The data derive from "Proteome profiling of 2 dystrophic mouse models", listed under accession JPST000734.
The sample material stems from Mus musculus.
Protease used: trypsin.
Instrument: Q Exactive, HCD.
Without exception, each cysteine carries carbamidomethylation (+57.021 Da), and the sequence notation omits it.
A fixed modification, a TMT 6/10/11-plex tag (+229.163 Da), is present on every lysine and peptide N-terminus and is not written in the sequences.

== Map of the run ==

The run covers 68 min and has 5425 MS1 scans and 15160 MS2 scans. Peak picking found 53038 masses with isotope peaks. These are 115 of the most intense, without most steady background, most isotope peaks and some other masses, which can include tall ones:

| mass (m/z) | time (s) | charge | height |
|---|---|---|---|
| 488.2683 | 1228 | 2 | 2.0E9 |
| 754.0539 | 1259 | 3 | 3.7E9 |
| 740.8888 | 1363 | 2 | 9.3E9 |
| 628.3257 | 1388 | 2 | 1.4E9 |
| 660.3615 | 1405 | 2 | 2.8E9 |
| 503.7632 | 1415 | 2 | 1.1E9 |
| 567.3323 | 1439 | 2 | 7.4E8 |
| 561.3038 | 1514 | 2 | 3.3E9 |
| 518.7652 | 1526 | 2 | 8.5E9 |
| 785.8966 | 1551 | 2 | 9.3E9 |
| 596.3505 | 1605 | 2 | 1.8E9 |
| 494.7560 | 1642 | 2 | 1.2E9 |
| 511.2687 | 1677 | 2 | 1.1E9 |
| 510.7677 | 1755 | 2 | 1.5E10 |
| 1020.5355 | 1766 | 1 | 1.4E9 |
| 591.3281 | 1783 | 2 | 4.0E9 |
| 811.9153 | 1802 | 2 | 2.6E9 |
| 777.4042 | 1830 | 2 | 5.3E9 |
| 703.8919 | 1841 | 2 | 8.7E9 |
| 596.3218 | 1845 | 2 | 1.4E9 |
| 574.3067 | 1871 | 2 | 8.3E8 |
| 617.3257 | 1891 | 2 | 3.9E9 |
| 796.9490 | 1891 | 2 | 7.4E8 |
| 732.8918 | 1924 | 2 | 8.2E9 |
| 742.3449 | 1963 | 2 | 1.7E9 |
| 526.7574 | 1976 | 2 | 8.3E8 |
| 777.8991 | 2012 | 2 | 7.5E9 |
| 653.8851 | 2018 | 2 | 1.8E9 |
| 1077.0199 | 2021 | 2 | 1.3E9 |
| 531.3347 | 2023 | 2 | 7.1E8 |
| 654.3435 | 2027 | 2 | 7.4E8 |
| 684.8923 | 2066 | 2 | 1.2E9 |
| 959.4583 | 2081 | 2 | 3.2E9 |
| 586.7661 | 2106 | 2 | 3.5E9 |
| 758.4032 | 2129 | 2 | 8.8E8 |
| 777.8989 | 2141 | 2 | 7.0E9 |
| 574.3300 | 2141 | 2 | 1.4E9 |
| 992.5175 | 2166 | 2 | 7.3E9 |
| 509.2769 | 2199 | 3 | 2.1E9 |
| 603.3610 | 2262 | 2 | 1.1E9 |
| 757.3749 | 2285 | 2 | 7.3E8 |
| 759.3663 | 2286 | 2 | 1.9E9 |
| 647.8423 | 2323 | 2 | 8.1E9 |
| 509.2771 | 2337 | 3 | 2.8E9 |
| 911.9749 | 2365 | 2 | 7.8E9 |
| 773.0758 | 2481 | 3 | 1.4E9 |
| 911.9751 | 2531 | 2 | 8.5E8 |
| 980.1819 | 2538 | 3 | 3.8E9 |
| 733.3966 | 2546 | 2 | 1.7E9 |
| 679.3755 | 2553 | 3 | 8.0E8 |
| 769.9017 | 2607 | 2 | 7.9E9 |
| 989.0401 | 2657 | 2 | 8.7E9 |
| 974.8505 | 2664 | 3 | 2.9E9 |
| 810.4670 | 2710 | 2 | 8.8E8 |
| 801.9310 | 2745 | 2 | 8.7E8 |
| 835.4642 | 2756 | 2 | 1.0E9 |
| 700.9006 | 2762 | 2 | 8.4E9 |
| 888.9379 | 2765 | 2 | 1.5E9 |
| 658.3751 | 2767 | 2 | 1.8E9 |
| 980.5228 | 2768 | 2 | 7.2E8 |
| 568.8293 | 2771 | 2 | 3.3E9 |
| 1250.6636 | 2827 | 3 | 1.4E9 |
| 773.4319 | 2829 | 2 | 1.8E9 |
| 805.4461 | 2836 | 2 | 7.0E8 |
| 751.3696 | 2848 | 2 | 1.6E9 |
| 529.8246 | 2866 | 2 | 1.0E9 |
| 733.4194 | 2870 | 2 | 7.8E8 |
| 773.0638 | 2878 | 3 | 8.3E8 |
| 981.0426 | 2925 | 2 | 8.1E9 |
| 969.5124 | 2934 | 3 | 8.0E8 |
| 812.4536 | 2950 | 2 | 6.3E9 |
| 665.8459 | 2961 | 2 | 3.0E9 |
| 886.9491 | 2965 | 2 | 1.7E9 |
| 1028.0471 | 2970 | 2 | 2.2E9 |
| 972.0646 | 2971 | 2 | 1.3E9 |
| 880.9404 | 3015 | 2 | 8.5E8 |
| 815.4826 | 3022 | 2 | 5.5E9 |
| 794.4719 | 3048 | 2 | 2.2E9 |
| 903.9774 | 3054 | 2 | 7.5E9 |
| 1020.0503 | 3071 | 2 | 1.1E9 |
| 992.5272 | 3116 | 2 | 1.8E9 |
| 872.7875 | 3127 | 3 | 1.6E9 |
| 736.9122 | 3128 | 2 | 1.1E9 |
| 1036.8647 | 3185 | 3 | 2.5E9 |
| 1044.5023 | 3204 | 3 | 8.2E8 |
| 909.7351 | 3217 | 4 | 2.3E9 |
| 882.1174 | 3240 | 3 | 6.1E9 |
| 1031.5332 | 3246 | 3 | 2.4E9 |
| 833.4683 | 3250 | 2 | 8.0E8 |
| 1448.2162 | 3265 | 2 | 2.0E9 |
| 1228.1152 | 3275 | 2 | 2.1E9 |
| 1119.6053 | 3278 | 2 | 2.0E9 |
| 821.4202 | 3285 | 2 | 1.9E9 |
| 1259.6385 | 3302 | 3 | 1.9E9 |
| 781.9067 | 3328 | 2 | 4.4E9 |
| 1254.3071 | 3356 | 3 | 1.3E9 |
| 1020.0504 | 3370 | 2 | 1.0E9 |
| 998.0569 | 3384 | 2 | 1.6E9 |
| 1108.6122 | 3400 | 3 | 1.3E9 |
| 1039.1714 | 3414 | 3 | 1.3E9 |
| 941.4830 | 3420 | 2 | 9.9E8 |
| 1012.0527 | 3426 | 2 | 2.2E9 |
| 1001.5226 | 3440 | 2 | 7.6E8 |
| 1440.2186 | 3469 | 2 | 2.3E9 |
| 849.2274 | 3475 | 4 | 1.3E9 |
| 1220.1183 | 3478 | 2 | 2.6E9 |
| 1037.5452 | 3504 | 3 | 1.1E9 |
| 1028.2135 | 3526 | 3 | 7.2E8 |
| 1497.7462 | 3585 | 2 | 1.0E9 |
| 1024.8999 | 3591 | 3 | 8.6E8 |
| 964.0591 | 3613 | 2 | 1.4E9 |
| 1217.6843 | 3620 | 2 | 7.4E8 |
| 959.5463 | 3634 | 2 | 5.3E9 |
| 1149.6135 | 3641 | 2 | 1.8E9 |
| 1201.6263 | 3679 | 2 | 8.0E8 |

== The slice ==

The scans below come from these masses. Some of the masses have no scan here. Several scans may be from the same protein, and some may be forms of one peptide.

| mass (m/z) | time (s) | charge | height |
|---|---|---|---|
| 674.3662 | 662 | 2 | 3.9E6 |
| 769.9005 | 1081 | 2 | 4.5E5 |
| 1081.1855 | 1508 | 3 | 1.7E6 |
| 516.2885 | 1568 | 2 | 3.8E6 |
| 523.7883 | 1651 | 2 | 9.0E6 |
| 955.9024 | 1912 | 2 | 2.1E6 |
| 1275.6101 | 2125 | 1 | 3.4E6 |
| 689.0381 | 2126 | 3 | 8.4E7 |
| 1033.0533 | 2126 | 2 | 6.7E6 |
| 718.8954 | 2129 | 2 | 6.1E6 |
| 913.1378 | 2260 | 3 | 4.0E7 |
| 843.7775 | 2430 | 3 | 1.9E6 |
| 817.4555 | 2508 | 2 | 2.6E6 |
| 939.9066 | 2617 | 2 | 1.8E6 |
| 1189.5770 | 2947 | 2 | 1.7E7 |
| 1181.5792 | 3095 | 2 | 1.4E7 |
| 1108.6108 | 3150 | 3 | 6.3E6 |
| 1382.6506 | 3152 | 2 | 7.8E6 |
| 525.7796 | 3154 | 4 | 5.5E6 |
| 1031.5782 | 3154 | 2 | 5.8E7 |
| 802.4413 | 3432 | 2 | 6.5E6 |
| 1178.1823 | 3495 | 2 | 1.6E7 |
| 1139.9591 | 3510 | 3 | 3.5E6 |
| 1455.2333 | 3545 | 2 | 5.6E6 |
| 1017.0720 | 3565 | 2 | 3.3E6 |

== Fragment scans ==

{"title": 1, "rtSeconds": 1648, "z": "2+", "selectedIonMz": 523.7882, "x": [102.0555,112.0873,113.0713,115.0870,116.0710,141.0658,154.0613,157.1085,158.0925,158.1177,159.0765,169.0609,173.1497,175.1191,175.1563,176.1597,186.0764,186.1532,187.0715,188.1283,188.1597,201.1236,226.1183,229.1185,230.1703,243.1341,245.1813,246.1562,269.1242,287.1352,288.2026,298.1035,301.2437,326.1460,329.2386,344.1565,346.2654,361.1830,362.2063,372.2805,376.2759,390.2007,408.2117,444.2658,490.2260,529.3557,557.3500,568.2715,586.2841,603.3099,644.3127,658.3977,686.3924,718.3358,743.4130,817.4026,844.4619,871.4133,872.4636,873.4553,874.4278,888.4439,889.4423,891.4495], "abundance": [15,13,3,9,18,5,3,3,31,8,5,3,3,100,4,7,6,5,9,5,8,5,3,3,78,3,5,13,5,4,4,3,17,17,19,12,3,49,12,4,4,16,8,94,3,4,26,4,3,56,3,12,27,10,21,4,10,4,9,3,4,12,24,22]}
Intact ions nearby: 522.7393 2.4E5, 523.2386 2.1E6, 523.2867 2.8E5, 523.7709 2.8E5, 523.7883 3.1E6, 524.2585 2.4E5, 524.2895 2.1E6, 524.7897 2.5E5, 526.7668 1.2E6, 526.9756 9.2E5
Assignments: 175.12 (y1); 361.18 (y3); 490.23 (y4); 603.31 (y5); 718.34 (y6); 329.24 (b1); 444.27 (b2); 557.35 (b3); 686.39 (b4); 743.41 (b5); 872.46 (b6); 157.11 (y1-H2O); 158.09 (y1-NH3); 287.14 (y2-NH3); 344.16 (y3-NH3); 586.28 (y5-NH3); 301.24 (a1); 529.36 (a3); 658.40 (a4); 844.46 (a6); 159.08 (internal EG-CO); 169.06 (internal EG-H2O); 187.07 (internal EG); 201.12 (internal DL-CO); 229.12 (internal DL); 243.13 (internal LE); 102.06 (immonium E); 112.09 (immonium R-NH3); 230.17 (intact tag)
Ranking:
#1 VDLEGER (confidence 0.99)
From: Ras-related protein Rap-2b (Rap2b, P61226) (or a close relative)

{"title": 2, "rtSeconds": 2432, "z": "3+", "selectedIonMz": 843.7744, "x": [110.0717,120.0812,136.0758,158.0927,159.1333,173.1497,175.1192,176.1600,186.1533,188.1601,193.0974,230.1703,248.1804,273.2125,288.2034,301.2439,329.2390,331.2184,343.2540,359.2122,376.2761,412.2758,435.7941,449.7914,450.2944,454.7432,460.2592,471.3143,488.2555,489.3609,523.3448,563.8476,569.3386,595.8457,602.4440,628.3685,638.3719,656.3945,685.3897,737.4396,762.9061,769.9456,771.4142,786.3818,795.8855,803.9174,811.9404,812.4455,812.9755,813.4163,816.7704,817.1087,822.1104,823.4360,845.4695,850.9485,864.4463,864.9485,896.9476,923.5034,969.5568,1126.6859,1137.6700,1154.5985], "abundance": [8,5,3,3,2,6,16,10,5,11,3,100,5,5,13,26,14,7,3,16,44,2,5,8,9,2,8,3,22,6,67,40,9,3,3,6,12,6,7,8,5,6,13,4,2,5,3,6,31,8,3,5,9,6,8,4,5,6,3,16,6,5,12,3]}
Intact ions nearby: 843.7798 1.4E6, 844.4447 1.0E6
Assignments: 376.28 (y1); 523.34 (y2); 638.37 (y3); 737.44 (y4); 923.50 (y6); 329.24 (b1); 595.85 (b6 2+); 412.28 (b2-CH4SO); 1126.69 (b6-CH4SO); 301.24 (a1); 120.08 (immonium F); 230.17 (intact tag)
Ranking:
#1 VM(ox)KELDEN(deam)GDGEVDFK (confidence 0.80)
From: Protein S100 (S100a1, Q91V77), if the peptide is right

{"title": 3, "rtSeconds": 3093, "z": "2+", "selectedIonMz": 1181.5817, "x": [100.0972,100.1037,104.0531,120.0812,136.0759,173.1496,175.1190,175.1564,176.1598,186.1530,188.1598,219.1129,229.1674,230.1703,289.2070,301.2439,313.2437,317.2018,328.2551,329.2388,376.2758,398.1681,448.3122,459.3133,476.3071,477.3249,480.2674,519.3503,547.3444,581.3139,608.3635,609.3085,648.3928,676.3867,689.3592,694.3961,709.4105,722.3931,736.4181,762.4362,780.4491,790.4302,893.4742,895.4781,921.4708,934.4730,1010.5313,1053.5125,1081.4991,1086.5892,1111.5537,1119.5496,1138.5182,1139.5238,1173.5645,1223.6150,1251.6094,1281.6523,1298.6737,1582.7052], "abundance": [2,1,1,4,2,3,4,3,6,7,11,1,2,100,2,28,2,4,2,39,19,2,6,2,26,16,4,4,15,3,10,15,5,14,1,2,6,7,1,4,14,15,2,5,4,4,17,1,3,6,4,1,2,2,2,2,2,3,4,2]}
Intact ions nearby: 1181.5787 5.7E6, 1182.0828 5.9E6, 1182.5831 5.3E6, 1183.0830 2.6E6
Assignments: 376.28 (y1); 477.32 (y2); 608.36 (y3); 709.41 (y4); 780.45 (y5); 895.48 (y6); 1111.55 (y8); 1281.65 (y10); 329.24 (b1); 476.31 (b2); 547.34 (b3); 676.39 (b4); 790.43 (b5); 921.47 (b6); 1081.50 (b7); 1138.52 (b8); 1251.61 (b9); 1582.71 (b12); 459.31 (y2-H2O); 762.44 (y5-H2O); 301.24 (a1); 448.31 (a2); 519.35 (a3); 648.39 (a4); 893.47 (a6); 1053.51 (a7); 1223.62 (a9); 219.11 (internal FA); 104.05 (immonium M); 120.08 (immonium F); 230.17 (intact tag); 1139.52 (b8 isotope)
Ranking:
#1 VFAENMCGLSEDATMTK (confidence 0.99)
From: Myosin-binding protein C, slow-type (Mybpc1, Q6P6L5)

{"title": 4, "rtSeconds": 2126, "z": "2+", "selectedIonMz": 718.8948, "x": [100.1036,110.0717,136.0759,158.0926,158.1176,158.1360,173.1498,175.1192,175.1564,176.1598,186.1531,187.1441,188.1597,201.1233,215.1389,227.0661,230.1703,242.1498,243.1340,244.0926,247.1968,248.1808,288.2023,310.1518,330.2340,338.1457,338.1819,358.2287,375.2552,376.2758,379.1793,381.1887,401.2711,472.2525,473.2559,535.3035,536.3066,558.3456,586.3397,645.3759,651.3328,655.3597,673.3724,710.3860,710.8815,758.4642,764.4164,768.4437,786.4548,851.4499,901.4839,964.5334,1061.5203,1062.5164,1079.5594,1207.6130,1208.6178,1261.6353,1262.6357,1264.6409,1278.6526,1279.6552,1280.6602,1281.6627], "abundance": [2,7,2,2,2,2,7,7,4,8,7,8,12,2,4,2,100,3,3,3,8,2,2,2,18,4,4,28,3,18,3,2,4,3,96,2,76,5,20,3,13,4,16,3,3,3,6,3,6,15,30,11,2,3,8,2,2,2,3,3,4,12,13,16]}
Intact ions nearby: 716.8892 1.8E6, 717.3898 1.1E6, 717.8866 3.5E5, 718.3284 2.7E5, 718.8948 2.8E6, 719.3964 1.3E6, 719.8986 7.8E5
Assignments: 376.28 (y1); 536.31 (y2); 651.33 (y3); 764.42 (y4); 851.45 (y5); 964.53 (y6); 1079.56 (y7); 358.23 (b1); 473.26 (b2); 586.34 (b3); 673.37 (b4); 786.45 (b5); 901.48 (b6); 1061.52 (b7); 655.36 (b4-H2O); 768.44 (b5-H2O); 330.23 (a1); 558.35 (a3); 645.38 (a4); 758.46 (a5); 710.39 (prec-NH3 2+); 201.12 (internal IS); 230.17 (intact tag); 710.88 (prec-NH3 2+ isotope)
Ranking:
#1 QDISLDCK (confidence 0.99)
From: Isoform 2 of Carnosine synthase 1 (Carns1, Q6ZPS2-2)

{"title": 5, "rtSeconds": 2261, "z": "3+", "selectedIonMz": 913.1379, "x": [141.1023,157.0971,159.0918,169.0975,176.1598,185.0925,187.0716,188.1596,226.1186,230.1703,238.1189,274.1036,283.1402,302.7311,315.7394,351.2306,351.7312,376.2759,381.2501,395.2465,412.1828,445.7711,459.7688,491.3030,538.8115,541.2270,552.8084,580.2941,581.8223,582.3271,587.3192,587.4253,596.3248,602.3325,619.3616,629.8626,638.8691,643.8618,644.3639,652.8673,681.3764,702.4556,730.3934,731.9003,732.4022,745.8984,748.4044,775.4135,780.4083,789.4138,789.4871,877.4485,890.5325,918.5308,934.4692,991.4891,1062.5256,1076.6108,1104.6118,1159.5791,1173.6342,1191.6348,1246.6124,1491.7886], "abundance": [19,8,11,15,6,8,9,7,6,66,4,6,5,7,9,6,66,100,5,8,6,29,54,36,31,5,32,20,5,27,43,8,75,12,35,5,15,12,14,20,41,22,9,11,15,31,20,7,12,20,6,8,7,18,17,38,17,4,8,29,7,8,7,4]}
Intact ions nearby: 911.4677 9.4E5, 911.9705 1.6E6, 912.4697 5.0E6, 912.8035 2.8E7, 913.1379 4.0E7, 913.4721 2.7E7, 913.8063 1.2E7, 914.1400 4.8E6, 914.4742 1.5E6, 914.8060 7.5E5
Assignments: 376.28 (y1); 491.30 (y2); 619.36 (y3); 748.40 (y4); 877.45 (y5); 934.47 (y6); 991.49 (y7); 1062.53 (y8); 1159.58 (y9); 580.29 (y9 2+); 1246.61 (y10); 587.43 (b1); 702.46 (b2); 351.73 (b2 2+); 789.49 (b3); 395.25 (b3 2+); 918.53 (b4); 459.77 (b4 2+); 1104.61 (b5); 552.81 (b5 2+); 1191.63 (b6); 596.32 (b6 2+); 652.87 (b7 2+); 681.38 (b8 2+); 745.90 (b9 2+); 789.41 (b10 2+); 602.33 (y3-NH3); 730.39 (y4-H2O); 1173.63 (b6-H2O); 587.32 (b6-H2O 2+); 643.86 (b7-H2O 2+); 780.41 (b10-H2O 2+); 890.53 (a4); 1076.61 (a5); 141.10 (internal PA-CO); 157.10 (internal SP-CO); 169.10 (internal PA); 185.09 (internal SP); 187.07 (internal GE); 226.12 (internal PAG); 274.10 (internal GES); 283.14 (internal PAGG); 412.18 (internal PAGGE); 541.23 (internal PAGGEE); 159.09 (immonium W); 230.17 (intact tag); 644.36 (b7-H2O 2+ isotope)
Ranking:
#1 KDSEWSLGESPAGGEEQDK as its M+1 isotope (confidence 0.99)
From: a variant or close relative of Myosin-binding protein C, slow-type (Mybpc1, Q6P6L5)

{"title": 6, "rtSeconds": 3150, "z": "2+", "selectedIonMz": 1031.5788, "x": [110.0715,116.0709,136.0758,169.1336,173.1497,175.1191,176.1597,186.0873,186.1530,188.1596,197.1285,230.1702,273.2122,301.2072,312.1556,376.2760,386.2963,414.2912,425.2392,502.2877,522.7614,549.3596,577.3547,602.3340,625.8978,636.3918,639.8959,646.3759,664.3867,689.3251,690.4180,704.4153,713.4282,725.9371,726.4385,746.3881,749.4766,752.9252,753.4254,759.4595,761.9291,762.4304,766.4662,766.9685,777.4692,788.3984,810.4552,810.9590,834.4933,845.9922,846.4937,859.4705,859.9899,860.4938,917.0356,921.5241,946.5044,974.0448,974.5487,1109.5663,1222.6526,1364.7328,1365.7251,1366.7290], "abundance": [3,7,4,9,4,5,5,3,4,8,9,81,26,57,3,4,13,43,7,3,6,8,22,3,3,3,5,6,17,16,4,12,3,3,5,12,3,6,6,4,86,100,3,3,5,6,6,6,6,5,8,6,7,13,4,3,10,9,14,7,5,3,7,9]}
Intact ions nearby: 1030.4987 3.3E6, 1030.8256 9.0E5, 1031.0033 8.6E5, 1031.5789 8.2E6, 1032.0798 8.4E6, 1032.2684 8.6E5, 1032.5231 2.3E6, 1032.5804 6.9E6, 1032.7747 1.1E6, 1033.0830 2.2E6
Assignments: 116.07 (y1); 301.21 (b1); 414.29 (b2); 577.35 (b3); 664.39 (b4); 777.47 (b5); 834.49 (b6); 921.52 (b7); 639.90 (b8 2+); 704.42 (b9 2+); 761.93 (b10 2+); 810.46 (b11 2+); 859.99 (b12 2+); 974.04 (b14 2+); 425.24 (y4-H2O); 646.38 (b4-H2O); 759.46 (b5-H2O); 752.93 (b10-H2O 2+); 273.21 (a1); 386.30 (a2); 549.36 (a3); 636.39 (a4); 749.48 (a5); 169.13 (internal PV-CO); 197.13 (internal PV); 312.16 (internal DPV); 602.33 (internal KED); 136.08 (immonium Y); 230.17 (intact tag); 753.43 (b10-H2O 2+ isotope); 762.43 (b10 2+ isotope); 810.96 (b11 2+ isotope); 860.49 (b12 2+ isotope); 974.55 (b14 2+ isotope)
Ranking:
#1 ALYSLGSKEDPVLDP (confidence 0.99)
From: ADP-ribosylhydrolase ARH1 (Adprh, P54923)

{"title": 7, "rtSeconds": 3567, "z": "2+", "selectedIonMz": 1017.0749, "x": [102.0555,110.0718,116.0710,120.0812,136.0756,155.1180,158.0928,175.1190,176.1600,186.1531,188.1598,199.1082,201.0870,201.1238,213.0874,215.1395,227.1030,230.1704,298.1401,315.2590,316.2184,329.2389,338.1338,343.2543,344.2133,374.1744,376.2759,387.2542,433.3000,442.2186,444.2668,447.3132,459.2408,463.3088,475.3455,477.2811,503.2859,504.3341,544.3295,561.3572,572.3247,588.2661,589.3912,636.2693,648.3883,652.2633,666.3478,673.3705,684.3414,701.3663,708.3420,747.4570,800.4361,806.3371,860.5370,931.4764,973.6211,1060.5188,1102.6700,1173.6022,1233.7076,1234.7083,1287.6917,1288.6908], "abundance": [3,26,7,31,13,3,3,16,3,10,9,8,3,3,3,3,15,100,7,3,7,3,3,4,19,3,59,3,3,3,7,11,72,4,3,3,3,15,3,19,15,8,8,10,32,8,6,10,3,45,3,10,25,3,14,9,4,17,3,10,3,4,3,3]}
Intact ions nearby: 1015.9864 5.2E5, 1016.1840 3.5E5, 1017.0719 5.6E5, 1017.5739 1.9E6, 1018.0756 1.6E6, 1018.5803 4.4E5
Assignments: 376.28 (y1); 447.31 (y2); 504.33 (y3); 561.36 (y4); 648.39 (y5); 747.46 (y6); 860.54 (y7); 973.62 (y8); 1102.67 (y9); 1233.71 (y10); 344.21 (b1); 459.24 (b2); 572.32 (b3); 701.37 (b4); 800.44 (b5); 931.48 (b6); 1060.52 (b7); 1173.60 (b8); 442.22 (b2-NH3); 684.34 (b4-NH3); 316.22 (a1); 544.33 (a3); 673.37 (a4); 374.17 (internal MEI); 102.06 (immonium E); 230.17 (intact tag); 1234.71 (y10 isotope)
Ranking:
#1 NDLEVMEILVSGGAK (confidence 0.99)
From: Ankyrin repeat and SOCS box protein 2 (Asb2, Q8K0L0)

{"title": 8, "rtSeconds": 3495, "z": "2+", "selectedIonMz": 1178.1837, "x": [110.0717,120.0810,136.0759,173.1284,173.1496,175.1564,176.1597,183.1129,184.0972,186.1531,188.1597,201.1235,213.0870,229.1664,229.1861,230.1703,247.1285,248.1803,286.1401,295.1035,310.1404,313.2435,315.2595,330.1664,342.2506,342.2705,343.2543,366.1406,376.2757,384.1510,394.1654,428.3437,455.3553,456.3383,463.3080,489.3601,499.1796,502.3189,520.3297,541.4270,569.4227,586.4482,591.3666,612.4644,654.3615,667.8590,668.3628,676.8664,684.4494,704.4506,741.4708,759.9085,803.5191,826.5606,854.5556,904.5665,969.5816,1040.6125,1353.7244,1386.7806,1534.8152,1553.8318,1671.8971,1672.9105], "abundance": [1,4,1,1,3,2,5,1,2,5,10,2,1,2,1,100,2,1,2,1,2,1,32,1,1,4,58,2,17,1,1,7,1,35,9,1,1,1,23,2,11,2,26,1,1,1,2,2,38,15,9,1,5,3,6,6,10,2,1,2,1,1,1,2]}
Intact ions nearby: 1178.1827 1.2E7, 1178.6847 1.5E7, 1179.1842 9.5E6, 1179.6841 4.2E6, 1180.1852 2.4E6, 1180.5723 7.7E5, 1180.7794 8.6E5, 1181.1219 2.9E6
Assignments: 376.28 (y1); 463.31 (y2); 520.33 (y3); 591.37 (y4); 704.45 (y5); 803.52 (y6); 904.57 (y7); 1386.78 (y12); 1671.90 (y15); 343.25 (b1); 456.34 (b2); 569.42 (b3); 684.45 (b4); 741.47 (b5); 854.56 (b6); 969.58 (b7); 1040.61 (b8); 502.32 (y3-H2O); 315.26 (a1); 428.34 (a2); 541.43 (a3); 826.56 (a6); 173.13 (internal TV-CO); 183.11 (internal TV-H2O); 201.12 (internal TV); 286.14 (internal LDG); 384.15 (internal AD(-h2o)NT); 230.17 (intact tag); 1672.91 (y15 isotope)
Ranking:
#1 IILDGLDAD(-h2o)NTVTVIAGSK (confidence 0.75)
#2 IILDGLDADNT(-h2o)VTVIAGSK (confidence 0.10)
Same sequence; the site is what is uncertain.
From: Myosin-binding protein C, slow-type (Mybpc1, Q6P6L5)

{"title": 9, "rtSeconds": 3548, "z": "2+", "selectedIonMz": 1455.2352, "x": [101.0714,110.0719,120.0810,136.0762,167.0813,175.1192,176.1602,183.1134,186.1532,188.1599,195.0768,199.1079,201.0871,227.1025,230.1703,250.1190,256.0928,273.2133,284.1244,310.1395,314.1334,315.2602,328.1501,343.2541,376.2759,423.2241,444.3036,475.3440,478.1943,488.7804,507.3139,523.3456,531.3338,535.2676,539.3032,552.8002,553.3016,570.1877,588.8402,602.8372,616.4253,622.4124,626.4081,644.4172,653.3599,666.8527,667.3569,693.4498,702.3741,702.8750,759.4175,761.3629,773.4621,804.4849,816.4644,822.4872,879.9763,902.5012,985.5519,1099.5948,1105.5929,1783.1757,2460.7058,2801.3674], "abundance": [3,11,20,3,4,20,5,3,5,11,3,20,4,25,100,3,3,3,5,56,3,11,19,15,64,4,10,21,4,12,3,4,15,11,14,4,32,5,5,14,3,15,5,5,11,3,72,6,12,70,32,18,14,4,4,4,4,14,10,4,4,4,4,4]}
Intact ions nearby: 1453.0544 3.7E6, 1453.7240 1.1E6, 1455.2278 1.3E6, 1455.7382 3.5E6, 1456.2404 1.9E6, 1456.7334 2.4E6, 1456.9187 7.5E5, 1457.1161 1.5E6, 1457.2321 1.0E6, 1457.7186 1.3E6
Assignments: 175.12 (y1); 535.27 (y4); 761.36 (y6); 343.25 (b1); 444.30 (b2); 531.33 (b3); 644.42 (b4); 773.46 (b5); 902.50 (b6); 626.41 (b4-H2O); 315.26 (a1); 616.43 (a4); 120.08 (immonium F); 230.17 (intact tag)
Ranking:
#1 LTSLEEFM(ox)AANNNLELIPESLCR (confidence 0.90)
From: Protein flightless-1 homolog (Flii, Q9JJ28)

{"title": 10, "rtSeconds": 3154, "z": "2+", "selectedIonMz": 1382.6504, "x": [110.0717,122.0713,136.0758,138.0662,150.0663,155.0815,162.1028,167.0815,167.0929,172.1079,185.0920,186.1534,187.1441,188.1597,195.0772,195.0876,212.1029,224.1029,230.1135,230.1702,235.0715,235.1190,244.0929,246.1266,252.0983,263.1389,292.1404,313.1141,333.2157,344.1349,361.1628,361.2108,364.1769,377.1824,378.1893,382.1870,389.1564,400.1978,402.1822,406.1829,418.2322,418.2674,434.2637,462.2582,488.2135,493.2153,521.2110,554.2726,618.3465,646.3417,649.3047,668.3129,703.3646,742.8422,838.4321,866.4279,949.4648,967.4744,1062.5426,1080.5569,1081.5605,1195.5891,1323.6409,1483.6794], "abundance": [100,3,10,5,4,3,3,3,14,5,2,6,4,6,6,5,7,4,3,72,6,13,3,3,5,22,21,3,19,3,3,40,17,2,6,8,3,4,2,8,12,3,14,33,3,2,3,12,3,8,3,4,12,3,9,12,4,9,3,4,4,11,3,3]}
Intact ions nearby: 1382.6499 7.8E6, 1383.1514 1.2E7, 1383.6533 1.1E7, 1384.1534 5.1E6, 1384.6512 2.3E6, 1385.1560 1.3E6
Assignments: 263.14 (y2); 400.20 (y3); 554.27 (y5); 668.31 (y6); 361.21 (b1); 462.26 (b2); 646.34 (b4); 703.36 (b5); 866.43 (b6); 967.47 (b7); 1080.56 (b8); 1195.59 (b9); 1323.64 (b10); 1483.68 (b11); 382.19 (y3-H2O); 949.46 (b7-H2O); 1062.54 (b8-H2O); 333.22 (a1); 434.26 (a2); 618.35 (a4); 838.43 (a6); 155.08 (internal PG); 167.08 (internal PS-H2O); 167.09 (internal GH-CO); 185.09 (internal PS); 195.09 (internal GH); 212.10 (internal NP); 230.11 (internal QT); 235.12 (internal HP); 244.09 (internal DQ); 292.14 (internal PGH); 402.18 (internal QCI); 406.18 (internal NPGH); 110.07 (immonium H); 136.08 (immonium Y); 230.17 (intact tag); 1081.56 (b8 isotope)
Ranking:
#1 MTPSGYTLDQCIQTGVDNPGHPF (confidence 0.99)
From: Creatine kinase S-type, mitochondrial (Ckmt2, Q6P8J7)

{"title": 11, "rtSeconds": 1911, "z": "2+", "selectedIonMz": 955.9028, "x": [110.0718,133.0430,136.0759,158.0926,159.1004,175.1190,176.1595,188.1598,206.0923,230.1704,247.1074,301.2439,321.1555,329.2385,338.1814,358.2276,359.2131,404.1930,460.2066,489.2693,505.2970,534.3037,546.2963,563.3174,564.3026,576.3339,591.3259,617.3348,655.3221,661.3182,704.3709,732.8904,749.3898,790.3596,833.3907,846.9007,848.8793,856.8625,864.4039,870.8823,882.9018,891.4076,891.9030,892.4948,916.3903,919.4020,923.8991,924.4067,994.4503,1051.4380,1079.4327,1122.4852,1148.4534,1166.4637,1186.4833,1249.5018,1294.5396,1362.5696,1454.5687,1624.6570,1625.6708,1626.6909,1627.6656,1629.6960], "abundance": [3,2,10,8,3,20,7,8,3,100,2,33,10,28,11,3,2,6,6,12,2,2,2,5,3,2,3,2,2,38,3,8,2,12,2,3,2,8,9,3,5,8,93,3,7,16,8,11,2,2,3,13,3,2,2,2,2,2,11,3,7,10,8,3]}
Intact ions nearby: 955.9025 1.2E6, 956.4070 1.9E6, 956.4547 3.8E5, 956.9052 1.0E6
Assignments: 175.12 (y1); 338.18 (y2); 329.24 (b1); 489.27 (b2); 546.30 (b3); 661.32 (b4); 790.36 (b5); 919.40 (b6); 1079.43 (b7); 1166.46 (b8); 158.09 (y1-NH3); 321.16 (y2-NH3); 534.30 (y4-CH4SO); 1186.48 (y9-CH4SO); 1148.45 (b8-H2O); 1249.50 (b9-CH4SO); 301.24 (a1); 891.41 (a6); 1051.44 (a7); 923.90 (prec-CH4SO 2+); 133.04 (immonium C(cam)); 136.08 (immonium Y); 230.17 (intact tag); 924.41 (prec-CH4SO 2+ isotope)
Ranking:
#1 VCGDEECSM(ox)LM(ox)YR (confidence 0.99)
From: Transport and Golgi organization protein 1 homolog (Mia3, Q8BI84)

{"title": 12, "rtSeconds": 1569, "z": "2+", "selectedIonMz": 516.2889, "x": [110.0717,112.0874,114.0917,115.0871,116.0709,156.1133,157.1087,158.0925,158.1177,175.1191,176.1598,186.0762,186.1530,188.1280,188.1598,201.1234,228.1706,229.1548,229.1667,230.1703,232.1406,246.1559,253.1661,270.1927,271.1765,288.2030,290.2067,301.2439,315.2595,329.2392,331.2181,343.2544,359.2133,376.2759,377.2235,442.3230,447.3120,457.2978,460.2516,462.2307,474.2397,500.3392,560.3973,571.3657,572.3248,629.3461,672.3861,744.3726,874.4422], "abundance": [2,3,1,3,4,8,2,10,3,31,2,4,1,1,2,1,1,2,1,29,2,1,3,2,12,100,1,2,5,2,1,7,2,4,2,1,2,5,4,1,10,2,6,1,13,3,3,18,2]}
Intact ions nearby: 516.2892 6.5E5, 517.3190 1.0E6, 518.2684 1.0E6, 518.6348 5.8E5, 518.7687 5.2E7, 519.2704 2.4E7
Assignments: 175.12 (y1); 288.20 (y2); 460.25 (y4); 343.25 (b1); 457.30 (b2); 572.32 (b3); 629.35 (b4); 744.37 (b5); 157.11 (y1-H2O); 158.09 (y1-NH3); 270.19 (y2-H2O); 271.18 (y2-NH3); 315.26 (a1); 112.09 (immonium R-NH3); 230.17 (intact tag)
Ranking:
#1 INDGDLR (confidence 0.99)
From: Partitioning defective 3 homolog (Pard3, Q99NH2)

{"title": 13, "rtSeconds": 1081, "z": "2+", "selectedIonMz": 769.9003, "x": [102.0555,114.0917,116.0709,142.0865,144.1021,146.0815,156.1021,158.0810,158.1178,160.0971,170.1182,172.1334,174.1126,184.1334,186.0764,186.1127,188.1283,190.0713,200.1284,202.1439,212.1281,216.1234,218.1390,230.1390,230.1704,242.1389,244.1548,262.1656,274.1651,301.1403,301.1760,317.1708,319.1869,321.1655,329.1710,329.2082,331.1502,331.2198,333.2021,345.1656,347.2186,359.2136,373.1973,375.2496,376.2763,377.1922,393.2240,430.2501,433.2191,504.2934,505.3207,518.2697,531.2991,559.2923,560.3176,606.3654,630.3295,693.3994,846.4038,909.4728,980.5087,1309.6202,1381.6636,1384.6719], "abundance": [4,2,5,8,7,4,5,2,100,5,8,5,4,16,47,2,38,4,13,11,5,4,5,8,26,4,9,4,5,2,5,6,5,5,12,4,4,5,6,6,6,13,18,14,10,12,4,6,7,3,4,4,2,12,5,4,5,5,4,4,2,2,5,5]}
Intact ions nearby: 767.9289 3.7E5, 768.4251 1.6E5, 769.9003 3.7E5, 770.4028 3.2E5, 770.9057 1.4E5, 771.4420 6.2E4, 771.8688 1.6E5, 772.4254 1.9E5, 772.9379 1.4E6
Assignments: 376.28 (y1); 505.32 (y2); 606.37 (y3); 693.40 (y4); 909.47 (y6); 980.51 (y7); 359.21 (b1); 430.25 (b2); 559.29 (b3); 630.33 (b4); 846.40 (b6); 331.22 (a1); 531.30 (a3); 102.06 (immonium E); 230.17 (intact tag)
Ranking:
#1 EAEASESTEK (confidence 0.90)
From: Nucleolar complex protein 3 homolog (Noc3l, Q8VI84)

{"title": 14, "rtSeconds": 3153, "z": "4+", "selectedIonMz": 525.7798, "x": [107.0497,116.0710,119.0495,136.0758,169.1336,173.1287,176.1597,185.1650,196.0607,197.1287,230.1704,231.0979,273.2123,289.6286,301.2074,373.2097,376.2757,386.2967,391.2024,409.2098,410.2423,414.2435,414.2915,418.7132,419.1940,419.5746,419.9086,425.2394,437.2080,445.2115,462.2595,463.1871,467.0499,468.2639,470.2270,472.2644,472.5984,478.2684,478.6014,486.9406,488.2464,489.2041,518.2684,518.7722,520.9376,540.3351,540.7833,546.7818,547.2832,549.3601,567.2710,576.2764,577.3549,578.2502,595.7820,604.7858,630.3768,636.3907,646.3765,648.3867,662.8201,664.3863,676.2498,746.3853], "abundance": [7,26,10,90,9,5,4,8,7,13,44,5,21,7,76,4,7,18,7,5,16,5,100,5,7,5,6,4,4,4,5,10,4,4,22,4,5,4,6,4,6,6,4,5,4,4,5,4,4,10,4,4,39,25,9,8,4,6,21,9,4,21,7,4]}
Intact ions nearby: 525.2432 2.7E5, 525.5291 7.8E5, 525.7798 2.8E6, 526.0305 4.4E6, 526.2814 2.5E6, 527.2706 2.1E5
Assignments: 116.07 (y1); 578.25 (y5); 301.21 (b1); 414.29 (b2); 577.35 (b3); 664.39 (b4); 463.19 (y4-H2O); 646.38 (b4-H2O); 273.21 (a1); 386.30 (a2); 549.36 (a3); 636.39 (a4); 169.13 (internal PV-CO); 197.13 (internal PV); 425.24 (internal DPVL); 136.08 (immonium Y); 230.17 (intact tag)
Ranking:
#1 ALYSLGSKEDPVLDP with a calcium ion in place of two protons (+37.947 Da) (unlocalised) (confidence 0.40)
From: ADP-ribosylhydrolase ARH1 (Adprh, P54923), if the peptide is right

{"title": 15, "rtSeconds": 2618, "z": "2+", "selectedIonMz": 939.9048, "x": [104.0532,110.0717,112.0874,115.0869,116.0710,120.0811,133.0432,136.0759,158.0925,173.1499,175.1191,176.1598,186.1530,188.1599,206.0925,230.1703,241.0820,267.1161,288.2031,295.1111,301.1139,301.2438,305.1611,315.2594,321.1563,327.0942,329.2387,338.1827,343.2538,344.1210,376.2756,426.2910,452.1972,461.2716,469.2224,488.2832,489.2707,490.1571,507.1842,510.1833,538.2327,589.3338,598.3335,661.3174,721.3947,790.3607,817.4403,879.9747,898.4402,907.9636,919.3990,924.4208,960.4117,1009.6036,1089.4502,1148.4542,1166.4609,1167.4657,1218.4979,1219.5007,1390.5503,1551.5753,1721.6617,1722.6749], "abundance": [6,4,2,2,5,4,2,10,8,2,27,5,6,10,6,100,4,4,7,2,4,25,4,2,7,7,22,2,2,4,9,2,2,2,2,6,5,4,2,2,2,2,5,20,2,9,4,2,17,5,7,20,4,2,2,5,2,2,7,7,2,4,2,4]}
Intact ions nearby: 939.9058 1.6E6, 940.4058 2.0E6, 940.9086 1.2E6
Compared with scan 11, the neutral mass is about 32.00 Da lighter. The peaks in common include scan 11's b1, b2, b4, b5, b6, b8, y1 and y2.
Assignments: 175.12 (y1); 338.18 (y2); 469.22 (y3); 960.41 (y7); 1089.45 (y8); 1218.50 (y9); 1390.55 (y11); 329.24 (b1); 489.27 (b2); 661.32 (b4); 790.36 (b5); 919.40 (b6); 1166.46 (b8); 158.09 (y1-NH3); 321.16 (y2-NH3); 452.20 (y3-NH3); 1148.45 (b8-H2O); 301.24 (a1); 461.27 (a2); 104.05 (immonium M); 112.09 (immonium R-NH3); 133.04 (immonium C(cam)); 136.08 (immonium Y); 230.17 (intact tag); 1167.47 (b8 isotope); 1219.50 (y9 isotope)
Ranking:
#1 VCGDEECSMLMYR (confidence 0.99)
From: Transport and Golgi organization protein 1 homolog (Mia3, Q8BI84)

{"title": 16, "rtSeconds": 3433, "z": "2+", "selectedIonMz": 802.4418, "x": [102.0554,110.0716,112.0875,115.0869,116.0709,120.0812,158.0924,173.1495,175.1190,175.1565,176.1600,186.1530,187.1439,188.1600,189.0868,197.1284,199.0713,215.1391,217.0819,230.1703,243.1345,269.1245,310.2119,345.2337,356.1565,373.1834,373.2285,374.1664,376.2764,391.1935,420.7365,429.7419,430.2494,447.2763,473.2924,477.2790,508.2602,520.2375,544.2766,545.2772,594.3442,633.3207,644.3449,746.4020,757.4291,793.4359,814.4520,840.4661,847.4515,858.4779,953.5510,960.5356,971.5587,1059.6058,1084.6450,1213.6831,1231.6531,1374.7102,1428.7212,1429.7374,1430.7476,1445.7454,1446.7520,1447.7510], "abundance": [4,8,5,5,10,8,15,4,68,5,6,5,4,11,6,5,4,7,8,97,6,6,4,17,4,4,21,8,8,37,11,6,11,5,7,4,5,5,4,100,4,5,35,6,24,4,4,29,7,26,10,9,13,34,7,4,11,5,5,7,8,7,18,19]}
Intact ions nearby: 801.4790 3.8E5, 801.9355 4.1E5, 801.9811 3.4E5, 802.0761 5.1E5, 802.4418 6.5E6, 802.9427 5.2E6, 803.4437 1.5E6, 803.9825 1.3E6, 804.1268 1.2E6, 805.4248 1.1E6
Assignments: 175.12 (y1); 391.19 (y3); 520.24 (y4); 633.32 (y5); 746.40 (y6); 847.45 (y7); 960.54 (y8); 1059.61 (y9); 1231.65 (y11); 373.23 (b1); 430.25 (b2); 545.28 (b3); 644.34 (b4); 757.43 (b5); 858.48 (b6); 971.56 (b7); 1084.65 (b8); 1213.68 (b9); 158.09 (y1-NH3); 373.18 (y3-H2O); 374.17 (y3-NH3); 840.47 (b6-H2O); 953.55 (b7-H2O); 345.23 (a1); 793.44 (prec-H2O 2+); 187.14 (internal LT-CO); 189.09 (internal ES-CO); 197.13 (internal LT-H2O); 199.07 (internal ES-H2O); 215.14 (internal LT); 217.08 (internal ES); 243.13 (internal LE); 102.06 (immonium E); 112.09 (immonium R-NH3); 230.17 (intact tag)
Ranking:
#1 E(me)GDVLTLLESER (confidence 0.90)
From: Small ribosomal subunit protein eS28 (Rps28, P62858)

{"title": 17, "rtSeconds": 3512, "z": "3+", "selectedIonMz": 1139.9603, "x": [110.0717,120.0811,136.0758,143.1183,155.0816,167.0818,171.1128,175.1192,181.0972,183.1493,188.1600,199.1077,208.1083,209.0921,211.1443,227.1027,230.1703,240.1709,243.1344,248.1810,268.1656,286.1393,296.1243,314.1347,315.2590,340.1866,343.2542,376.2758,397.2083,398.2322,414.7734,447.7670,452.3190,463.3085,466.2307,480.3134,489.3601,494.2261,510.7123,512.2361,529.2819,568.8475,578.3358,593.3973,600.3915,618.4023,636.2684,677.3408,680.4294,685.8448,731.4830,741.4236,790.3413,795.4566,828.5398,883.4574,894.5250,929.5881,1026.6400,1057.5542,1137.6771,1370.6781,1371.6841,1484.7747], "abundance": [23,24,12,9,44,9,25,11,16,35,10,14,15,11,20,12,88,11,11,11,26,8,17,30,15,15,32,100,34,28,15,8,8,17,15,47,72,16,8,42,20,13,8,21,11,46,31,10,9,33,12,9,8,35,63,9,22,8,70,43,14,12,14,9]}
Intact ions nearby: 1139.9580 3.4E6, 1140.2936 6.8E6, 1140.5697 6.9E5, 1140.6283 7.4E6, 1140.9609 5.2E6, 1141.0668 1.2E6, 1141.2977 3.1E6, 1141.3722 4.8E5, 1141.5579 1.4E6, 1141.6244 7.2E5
Assignments: 376.28 (y1); 489.36 (y2); 618.40 (y3); 731.48 (y4); 828.54 (y5); 414.77 (y5 2+); 929.59 (y6); 1026.64 (y7); 343.25 (b1); 480.31 (b2); 593.40 (b3); 680.43 (b4); 795.46 (b5); 398.23 (b5 2+); 894.53 (b6); 447.77 (b6 2+); 1057.55 (b7); 529.28 (b7 2+); 1370.68 (b10); 685.84 (b10 2+); 600.39 (y3-H2O); 1137.68 (y8-NH3); 568.85 (y8-H2O 2+); 315.26 (a1); 452.32 (a2); 143.12 (internal GL-CO); 155.08 (internal PG); 171.11 (internal GL); 181.10 (internal PT-H2O); 183.15 (internal LP-CO); 199.11 (internal PT); 211.14 (internal LP); 243.13 (internal LE); 268.17 (internal LPG); 286.14 (internal DLG); 296.12 (internal PTD-H2O); 314.13 (internal PTD); 340.19 (internal PLE); 397.21 (internal PGLE); 512.24 (internal PGLED); 110.07 (immonium H); 230.17 (intact tag); 1371.68 (b10 isotope)
Ranking:
#1 IHISDVM(diox)PTDLPGLEDLGVQPTPLELK (confidence 0.90)
From: NADH dehydrogenase [ubiquinone] 1 alpha subcomplex subunit 9, mitochondrial (Ndufa9, Q9DC69)

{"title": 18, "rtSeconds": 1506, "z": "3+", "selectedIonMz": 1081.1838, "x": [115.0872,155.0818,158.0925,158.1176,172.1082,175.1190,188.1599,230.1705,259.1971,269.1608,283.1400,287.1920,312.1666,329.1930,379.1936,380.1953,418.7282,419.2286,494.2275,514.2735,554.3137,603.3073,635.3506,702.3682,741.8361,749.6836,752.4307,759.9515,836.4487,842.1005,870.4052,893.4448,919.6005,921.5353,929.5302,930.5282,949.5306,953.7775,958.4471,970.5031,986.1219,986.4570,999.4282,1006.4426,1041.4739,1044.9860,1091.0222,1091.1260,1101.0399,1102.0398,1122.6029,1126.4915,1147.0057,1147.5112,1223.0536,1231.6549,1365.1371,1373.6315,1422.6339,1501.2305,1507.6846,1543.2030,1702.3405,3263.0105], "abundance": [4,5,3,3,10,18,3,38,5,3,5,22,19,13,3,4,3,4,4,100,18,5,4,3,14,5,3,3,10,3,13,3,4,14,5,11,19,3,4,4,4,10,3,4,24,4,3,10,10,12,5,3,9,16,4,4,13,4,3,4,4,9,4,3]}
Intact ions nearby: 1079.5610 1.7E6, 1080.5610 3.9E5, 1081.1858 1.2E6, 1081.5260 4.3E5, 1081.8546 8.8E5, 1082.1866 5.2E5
Assignments: 175.12 (y1); 329.19 (y3); 514.27 (y5); 870.41 (y9); 1041.47 (y11); 741.84 (y15 2+); 1147.01 (y24 2+); 287.19 (b1); 554.31 (b4); 836.45 (b7); 949.53 (b8); 1231.65 (b11); 1101.04 (b21 2+); 158.09 (y1-NH3); 312.17 (y3-NH3); 1223.05 (y26-H2O 2+); 259.20 (a1); 921.54 (a8); 155.08 (internal GP); 283.14 (internal GPQ); 230.17 (intact tag); 1147.51 (y24 2+ isotope)
Ranking:
#1 GPP(ox)GPQGLPGQP(ox)GTAGEP(ox)GRDGNPGSDGQPGR (confidence 0.35)
From: Collagen alpha-1(III) chain (Col3a1, P08121), if the peptide is right

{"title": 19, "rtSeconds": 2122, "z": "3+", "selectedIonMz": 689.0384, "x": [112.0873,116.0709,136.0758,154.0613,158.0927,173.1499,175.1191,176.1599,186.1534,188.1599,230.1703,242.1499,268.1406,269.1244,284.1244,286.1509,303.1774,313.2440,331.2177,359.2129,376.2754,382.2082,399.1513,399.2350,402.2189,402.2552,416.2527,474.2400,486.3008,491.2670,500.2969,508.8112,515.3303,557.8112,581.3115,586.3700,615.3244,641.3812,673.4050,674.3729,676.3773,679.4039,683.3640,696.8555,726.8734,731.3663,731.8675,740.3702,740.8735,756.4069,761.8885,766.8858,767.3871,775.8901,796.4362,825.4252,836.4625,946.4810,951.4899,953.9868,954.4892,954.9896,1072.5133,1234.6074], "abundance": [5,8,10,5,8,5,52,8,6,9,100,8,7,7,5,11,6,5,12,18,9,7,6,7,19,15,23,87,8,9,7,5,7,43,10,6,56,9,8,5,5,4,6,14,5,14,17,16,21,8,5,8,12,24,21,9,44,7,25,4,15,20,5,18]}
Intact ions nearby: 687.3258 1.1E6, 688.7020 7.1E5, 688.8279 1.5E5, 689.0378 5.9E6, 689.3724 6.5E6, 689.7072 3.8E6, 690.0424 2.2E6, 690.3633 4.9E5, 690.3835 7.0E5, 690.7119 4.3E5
Assignments: 175.12 (y1); 303.18 (y2); 515.33 (y4); 586.37 (y5); 673.41 (y6); 836.46 (y7); 951.49 (y8); 1234.61 (y11); 796.44 (y12 2+); 359.21 (b1); 474.24 (b2); 416.25 (b3 2+); 500.30 (b5 2+); 557.81 (b6 2+); 615.32 (b7 2+); 696.86 (b8 2+); 740.37 (b9 2+); 775.89 (b10 2+); 825.43 (b11 2+); 158.09 (y1-NH3); 286.15 (y2-NH3); 399.24 (y3-NH3); 731.37 (b9-H2O 2+); 766.89 (b10-H2O 2+); 331.22 (a1); 683.36 (prec-NH3 3+); 242.15 (internal LQ); 284.12 (internal PAD); 399.15 (internal PADD); 641.38 (internal DKPA); 112.09 (immonium R-NH3); 136.08 (immonium Y); 230.17 (intact tag); 731.87 (b9-H2O 2+ isotope); 740.87 (b9 2+ isotope); 767.39 (b10-H2O 2+ isotope)
Ranking:
#1 EDKPADDYSAVLQR (confidence 0.99)
From: Sarcalumenin (Srl, Q7TQ48)

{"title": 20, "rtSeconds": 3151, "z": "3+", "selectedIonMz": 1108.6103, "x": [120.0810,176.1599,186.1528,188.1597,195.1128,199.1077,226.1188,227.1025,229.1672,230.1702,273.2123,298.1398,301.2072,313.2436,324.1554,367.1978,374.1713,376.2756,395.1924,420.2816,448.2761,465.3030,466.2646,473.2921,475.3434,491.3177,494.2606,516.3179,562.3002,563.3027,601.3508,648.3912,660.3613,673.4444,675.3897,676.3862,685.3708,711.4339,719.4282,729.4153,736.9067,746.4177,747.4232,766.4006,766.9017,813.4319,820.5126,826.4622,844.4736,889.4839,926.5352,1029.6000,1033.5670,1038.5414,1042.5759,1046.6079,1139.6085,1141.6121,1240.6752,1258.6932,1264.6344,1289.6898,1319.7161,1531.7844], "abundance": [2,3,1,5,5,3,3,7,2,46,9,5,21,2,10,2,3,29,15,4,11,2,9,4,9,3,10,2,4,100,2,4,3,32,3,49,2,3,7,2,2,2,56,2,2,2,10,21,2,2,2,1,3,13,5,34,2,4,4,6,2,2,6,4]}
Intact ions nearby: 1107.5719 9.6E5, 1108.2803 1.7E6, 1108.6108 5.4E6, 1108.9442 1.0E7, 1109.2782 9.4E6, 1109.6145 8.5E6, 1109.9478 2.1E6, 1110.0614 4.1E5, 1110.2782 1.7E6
Assignments: 376.28 (y1); 475.34 (y2); 673.44 (y4); 820.51 (y5); 1046.61 (y7); 1258.69 (y9); 1042.58 (y14 2+); 301.21 (b1); 448.28 (b2); 563.30 (b3); 676.39 (b4); 747.42 (b5); 844.47 (b6); 1141.61 (b9); 1240.68 (b10); 1033.57 (b15 2+); 1139.61 (b17 2+); 729.42 (b5-H2O); 826.46 (b6-H2O); 1319.72 (b11-H2O); 273.21 (a1); 420.28 (a2); 648.39 (a4); 719.43 (a5); 195.11 (internal PP); 199.11 (internal PT); 226.12 (internal PQ); 227.10 (internal PE); 298.14 (internal PEA); 324.16 (internal PPE); 374.17 (internal PEF); 395.19 (internal APPE); 473.29 (internal KD); 494.26 (internal PPEAV); 601.35 (internal QKD); 685.37 (internal KDPD); 711.43 (internal PQQK); 120.08 (immonium F); 230.17 (intact tag)
Ranking:
#1 AFDLAPPEAVPQQKDPDPEFPTVK (confidence 0.99)
From: Phosphopentomutase (Pgm2, Q7TSV4)

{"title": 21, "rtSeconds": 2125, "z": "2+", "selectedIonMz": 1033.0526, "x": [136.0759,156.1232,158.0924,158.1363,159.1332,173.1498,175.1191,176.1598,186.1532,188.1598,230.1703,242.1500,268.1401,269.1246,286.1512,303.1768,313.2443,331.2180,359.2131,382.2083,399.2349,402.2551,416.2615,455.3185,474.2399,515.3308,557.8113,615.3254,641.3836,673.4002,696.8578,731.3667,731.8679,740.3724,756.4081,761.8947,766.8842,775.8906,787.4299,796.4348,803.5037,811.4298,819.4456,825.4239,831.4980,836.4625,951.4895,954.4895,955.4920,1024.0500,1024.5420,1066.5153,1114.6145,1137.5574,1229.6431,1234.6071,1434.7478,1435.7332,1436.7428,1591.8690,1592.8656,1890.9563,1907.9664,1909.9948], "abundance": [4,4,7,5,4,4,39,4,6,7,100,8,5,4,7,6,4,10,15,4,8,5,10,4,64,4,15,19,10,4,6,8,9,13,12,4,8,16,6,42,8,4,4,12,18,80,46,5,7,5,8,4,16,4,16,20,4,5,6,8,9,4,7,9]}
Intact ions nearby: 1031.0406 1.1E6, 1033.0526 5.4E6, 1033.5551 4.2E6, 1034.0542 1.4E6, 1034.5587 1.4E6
The same neutral mass as scan 19, at another charge and at about the same time. Recurring here: that scan's y1, y2, y4, y6, y7, y8, y11 and y12 2+.
Assignments: 175.12 (y1); 303.18 (y2); 416.26 (y3); 515.33 (y4); 673.40 (y6); 836.46 (y7); 951.49 (y8); 1066.52 (y9); 1137.56 (y10); 1234.61 (y11); 1591.87 (y12); 796.43 (y12 2+); 359.21 (b1); 474.24 (b2); 831.50 (b3); 1114.61 (b6); 1229.64 (b7); 615.33 (b7 2+); 696.86 (b8 2+); 740.37 (b9 2+); 775.89 (b10 2+); 825.42 (b11 2+); 158.09 (y1-NH3); 286.15 (y2-NH3); 399.23 (y3-NH3); 787.43 (y12-H2O 2+); 731.37 (b9-H2O 2+); 766.88 (b10-H2O 2+); 331.22 (a1); 803.50 (a3); 1024.05 (prec-H2O 2+); 1024.54 (prec-NH3 2+); 242.15 (internal LQ); 455.32 (internal KP); 641.38 (internal DKPA); 136.08 (immonium Y); 230.17 (intact tag); 731.87 (b9-H2O 2+ isotope); 1592.87 (y12 isotope)
Ranking:
#1 EDKPADDYSAVLQR (confidence 0.99)
From: Sarcalumenin (Srl, Q7TQ48)

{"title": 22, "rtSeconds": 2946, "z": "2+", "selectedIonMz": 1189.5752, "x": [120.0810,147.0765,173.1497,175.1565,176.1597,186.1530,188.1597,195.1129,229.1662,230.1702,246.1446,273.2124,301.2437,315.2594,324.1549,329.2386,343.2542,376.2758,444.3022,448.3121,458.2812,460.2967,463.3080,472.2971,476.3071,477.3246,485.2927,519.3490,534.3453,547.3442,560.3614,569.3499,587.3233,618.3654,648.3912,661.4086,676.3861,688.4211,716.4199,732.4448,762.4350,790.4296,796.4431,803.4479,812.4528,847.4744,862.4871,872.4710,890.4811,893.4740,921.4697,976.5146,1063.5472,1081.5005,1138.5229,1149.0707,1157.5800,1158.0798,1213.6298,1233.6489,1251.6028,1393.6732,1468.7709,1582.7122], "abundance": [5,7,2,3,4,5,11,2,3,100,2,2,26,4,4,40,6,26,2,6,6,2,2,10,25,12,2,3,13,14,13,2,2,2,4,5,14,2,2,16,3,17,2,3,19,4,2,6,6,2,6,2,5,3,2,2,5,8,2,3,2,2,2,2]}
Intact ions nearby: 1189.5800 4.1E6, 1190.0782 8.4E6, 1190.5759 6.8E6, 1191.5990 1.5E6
Against scan 3, this peptide measures about 15.99 Da heavier. Recurring here: scan 3's b5, b6, b7, b8, b9, b12, y1 and y2. Shifted by that mass: that scan's y5 to 796.44.
Assignments: 376.28 (y1); 477.32 (y2); 796.44 (y5); 329.24 (b1); 476.31 (b2); 547.34 (b3); 676.39 (b4); 790.43 (b5); 921.47 (b6); 1081.50 (b7); 1138.52 (b8); 1251.60 (b9); 1582.71 (b12); 460.30 (y2-NH3); 560.36 (y3-CH4SO); 661.41 (y4-CH4SO); 732.44 (y5-CH4SO); 847.47 (y6-CH4SO); 976.51 (y7-CH4SO); 1063.55 (y8-CH4SO); 1233.65 (y10-CH4SO); 301.24 (a1); 448.31 (a2); 519.35 (a3); 648.39 (a4); 762.44 (a5); 893.47 (a6); 1157.58 (prec-CH4SO 2+); 120.08 (immonium F); 230.17 (intact tag); 1158.08 (prec-CH4SO 2+ isotope)
Ranking:
#1 VFAENMCGLSEDATM(ox)TK (confidence 0.99)
From: Myosin-binding protein C, slow-type (Mybpc1, Q6P6L5)

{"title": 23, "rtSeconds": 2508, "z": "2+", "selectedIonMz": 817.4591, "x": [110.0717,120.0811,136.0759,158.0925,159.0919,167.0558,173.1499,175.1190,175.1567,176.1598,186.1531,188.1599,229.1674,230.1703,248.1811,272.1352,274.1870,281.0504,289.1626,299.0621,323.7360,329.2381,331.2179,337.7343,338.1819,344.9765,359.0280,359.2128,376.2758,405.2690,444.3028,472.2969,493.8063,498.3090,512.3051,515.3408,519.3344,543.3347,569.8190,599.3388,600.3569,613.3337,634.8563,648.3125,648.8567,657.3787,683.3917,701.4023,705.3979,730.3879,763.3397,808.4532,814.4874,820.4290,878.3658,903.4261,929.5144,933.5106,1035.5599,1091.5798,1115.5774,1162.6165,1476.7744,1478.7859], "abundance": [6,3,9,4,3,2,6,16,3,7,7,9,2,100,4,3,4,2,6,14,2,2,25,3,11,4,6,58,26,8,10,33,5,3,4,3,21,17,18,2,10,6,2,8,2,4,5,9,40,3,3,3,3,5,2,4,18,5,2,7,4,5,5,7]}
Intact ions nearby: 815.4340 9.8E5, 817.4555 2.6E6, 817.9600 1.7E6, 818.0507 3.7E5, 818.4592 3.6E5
Assignments: 376.28 (y1); 519.33 (y2); 705.40 (y4); 820.43 (y5); 933.51 (y6); 1091.58 (y8); 1162.62 (y9); 359.21 (b1); 472.30 (b2); 543.33 (b3); 600.36 (b4); 701.40 (b5); 814.49 (b6); 929.51 (b7); 1115.58 (b9); 683.39 (b5-H2O); 331.22 (a1); 444.30 (a2); 515.34 (a3); 808.45 (prec-H2O 2+); 230.17 (intact tag)
Ranking:
#1 ELAGTLDGEE(me)K (confidence 0.90)
From: Pre-B-cell leukemia transcription factor-interacting protein 1 (Pbxip1, Q3TVI8)

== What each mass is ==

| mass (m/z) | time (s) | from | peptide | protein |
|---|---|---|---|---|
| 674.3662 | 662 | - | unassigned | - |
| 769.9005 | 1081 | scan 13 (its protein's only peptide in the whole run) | EAEASESTEK | Noc3l (rests on one peptide) |
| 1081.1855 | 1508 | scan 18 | GPP(ox)GPQGLPGQP(ox)GTAGEP(ox)GRDGNPGSDGQPGR (only a guess) | Col3a1, if the peptide is right |
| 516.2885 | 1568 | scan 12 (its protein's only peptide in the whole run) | INDGDLR | Pard3 (rests on one peptide) |
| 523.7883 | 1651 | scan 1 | VDLEGER | Rap2b (or a close relative) |
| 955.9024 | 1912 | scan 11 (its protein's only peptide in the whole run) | VCGDEECSM(ox)LM(ox)YR | Mia3 (rests on one peptide) |
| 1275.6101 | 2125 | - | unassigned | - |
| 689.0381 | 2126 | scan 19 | EDKPADDYSAVLQR | Srl |
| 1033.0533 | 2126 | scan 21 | EDKPADDYSAVLQR | Srl |
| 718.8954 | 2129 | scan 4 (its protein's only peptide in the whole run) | QDISLDCK | Carns1 (rests on one peptide) |
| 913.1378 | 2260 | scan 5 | KDSEWSLGESPAGGEEQDK as its M+1 isotope | a variant or close relative of Mybpc1 |
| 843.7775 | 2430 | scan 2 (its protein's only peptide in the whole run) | VM(ox)KELDEN(deam)GDGEVDFK (uncertain) | S100a1, if the peptide is right (rests on one peptide) |
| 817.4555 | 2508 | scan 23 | ELAGTLDGEE(me)K | Pbxip1 |
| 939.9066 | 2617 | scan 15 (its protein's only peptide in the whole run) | VCGDEECSMLMYR | Mia3 (rests on one peptide) |
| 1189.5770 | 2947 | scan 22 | VFAENMCGLSEDATM(ox)TK | Mybpc1 |
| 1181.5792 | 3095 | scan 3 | VFAENMCGLSEDATMTK | Mybpc1 |
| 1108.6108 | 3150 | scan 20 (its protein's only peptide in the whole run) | AFDLAPPEAVPQQKDPDPEFPTVK | Pgm2 (rests on one peptide) |
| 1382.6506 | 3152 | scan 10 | MTPSGYTLDQCIQTGVDNPGHPF | Ckmt2 |
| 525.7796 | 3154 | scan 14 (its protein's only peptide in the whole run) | ALYSLGSKEDPVLDP plus a calcium ion in place of two protons (+37.947 Da), site not determined (only a guess) | Adprh, if the peptide is right (rests on one peptide) |
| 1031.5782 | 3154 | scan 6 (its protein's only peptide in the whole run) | ALYSLGSKEDPVLDP | Adprh (rests on one peptide) |
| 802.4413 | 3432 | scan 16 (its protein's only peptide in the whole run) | E(me)GDVLTLLESER | Rps28 (rests on one peptide) |
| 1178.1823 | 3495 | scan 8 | IILDGLDAD(-h2o)NTVTVIAGSK (site uncertain) | Mybpc1 |
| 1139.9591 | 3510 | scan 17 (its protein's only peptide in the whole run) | IHISDVM(diox)PTDLPGLEDLGVQPTPLELK | Ndufa9 (rests on one peptide) |
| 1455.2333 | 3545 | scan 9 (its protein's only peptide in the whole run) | LTSLEEFM(ox)AANNNLELIPESLCR | Flii (rests on one peptide) |
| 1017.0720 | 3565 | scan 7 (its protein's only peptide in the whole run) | NDLEVMEILVSGGAK | Asb2 (rests on one peptide) |

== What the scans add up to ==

- Scans 3, 5, 8 and 22: 3 peptides of Myosin-binding protein C, slow-type (Mybpc1, Q6P6L5) or of its close relatives.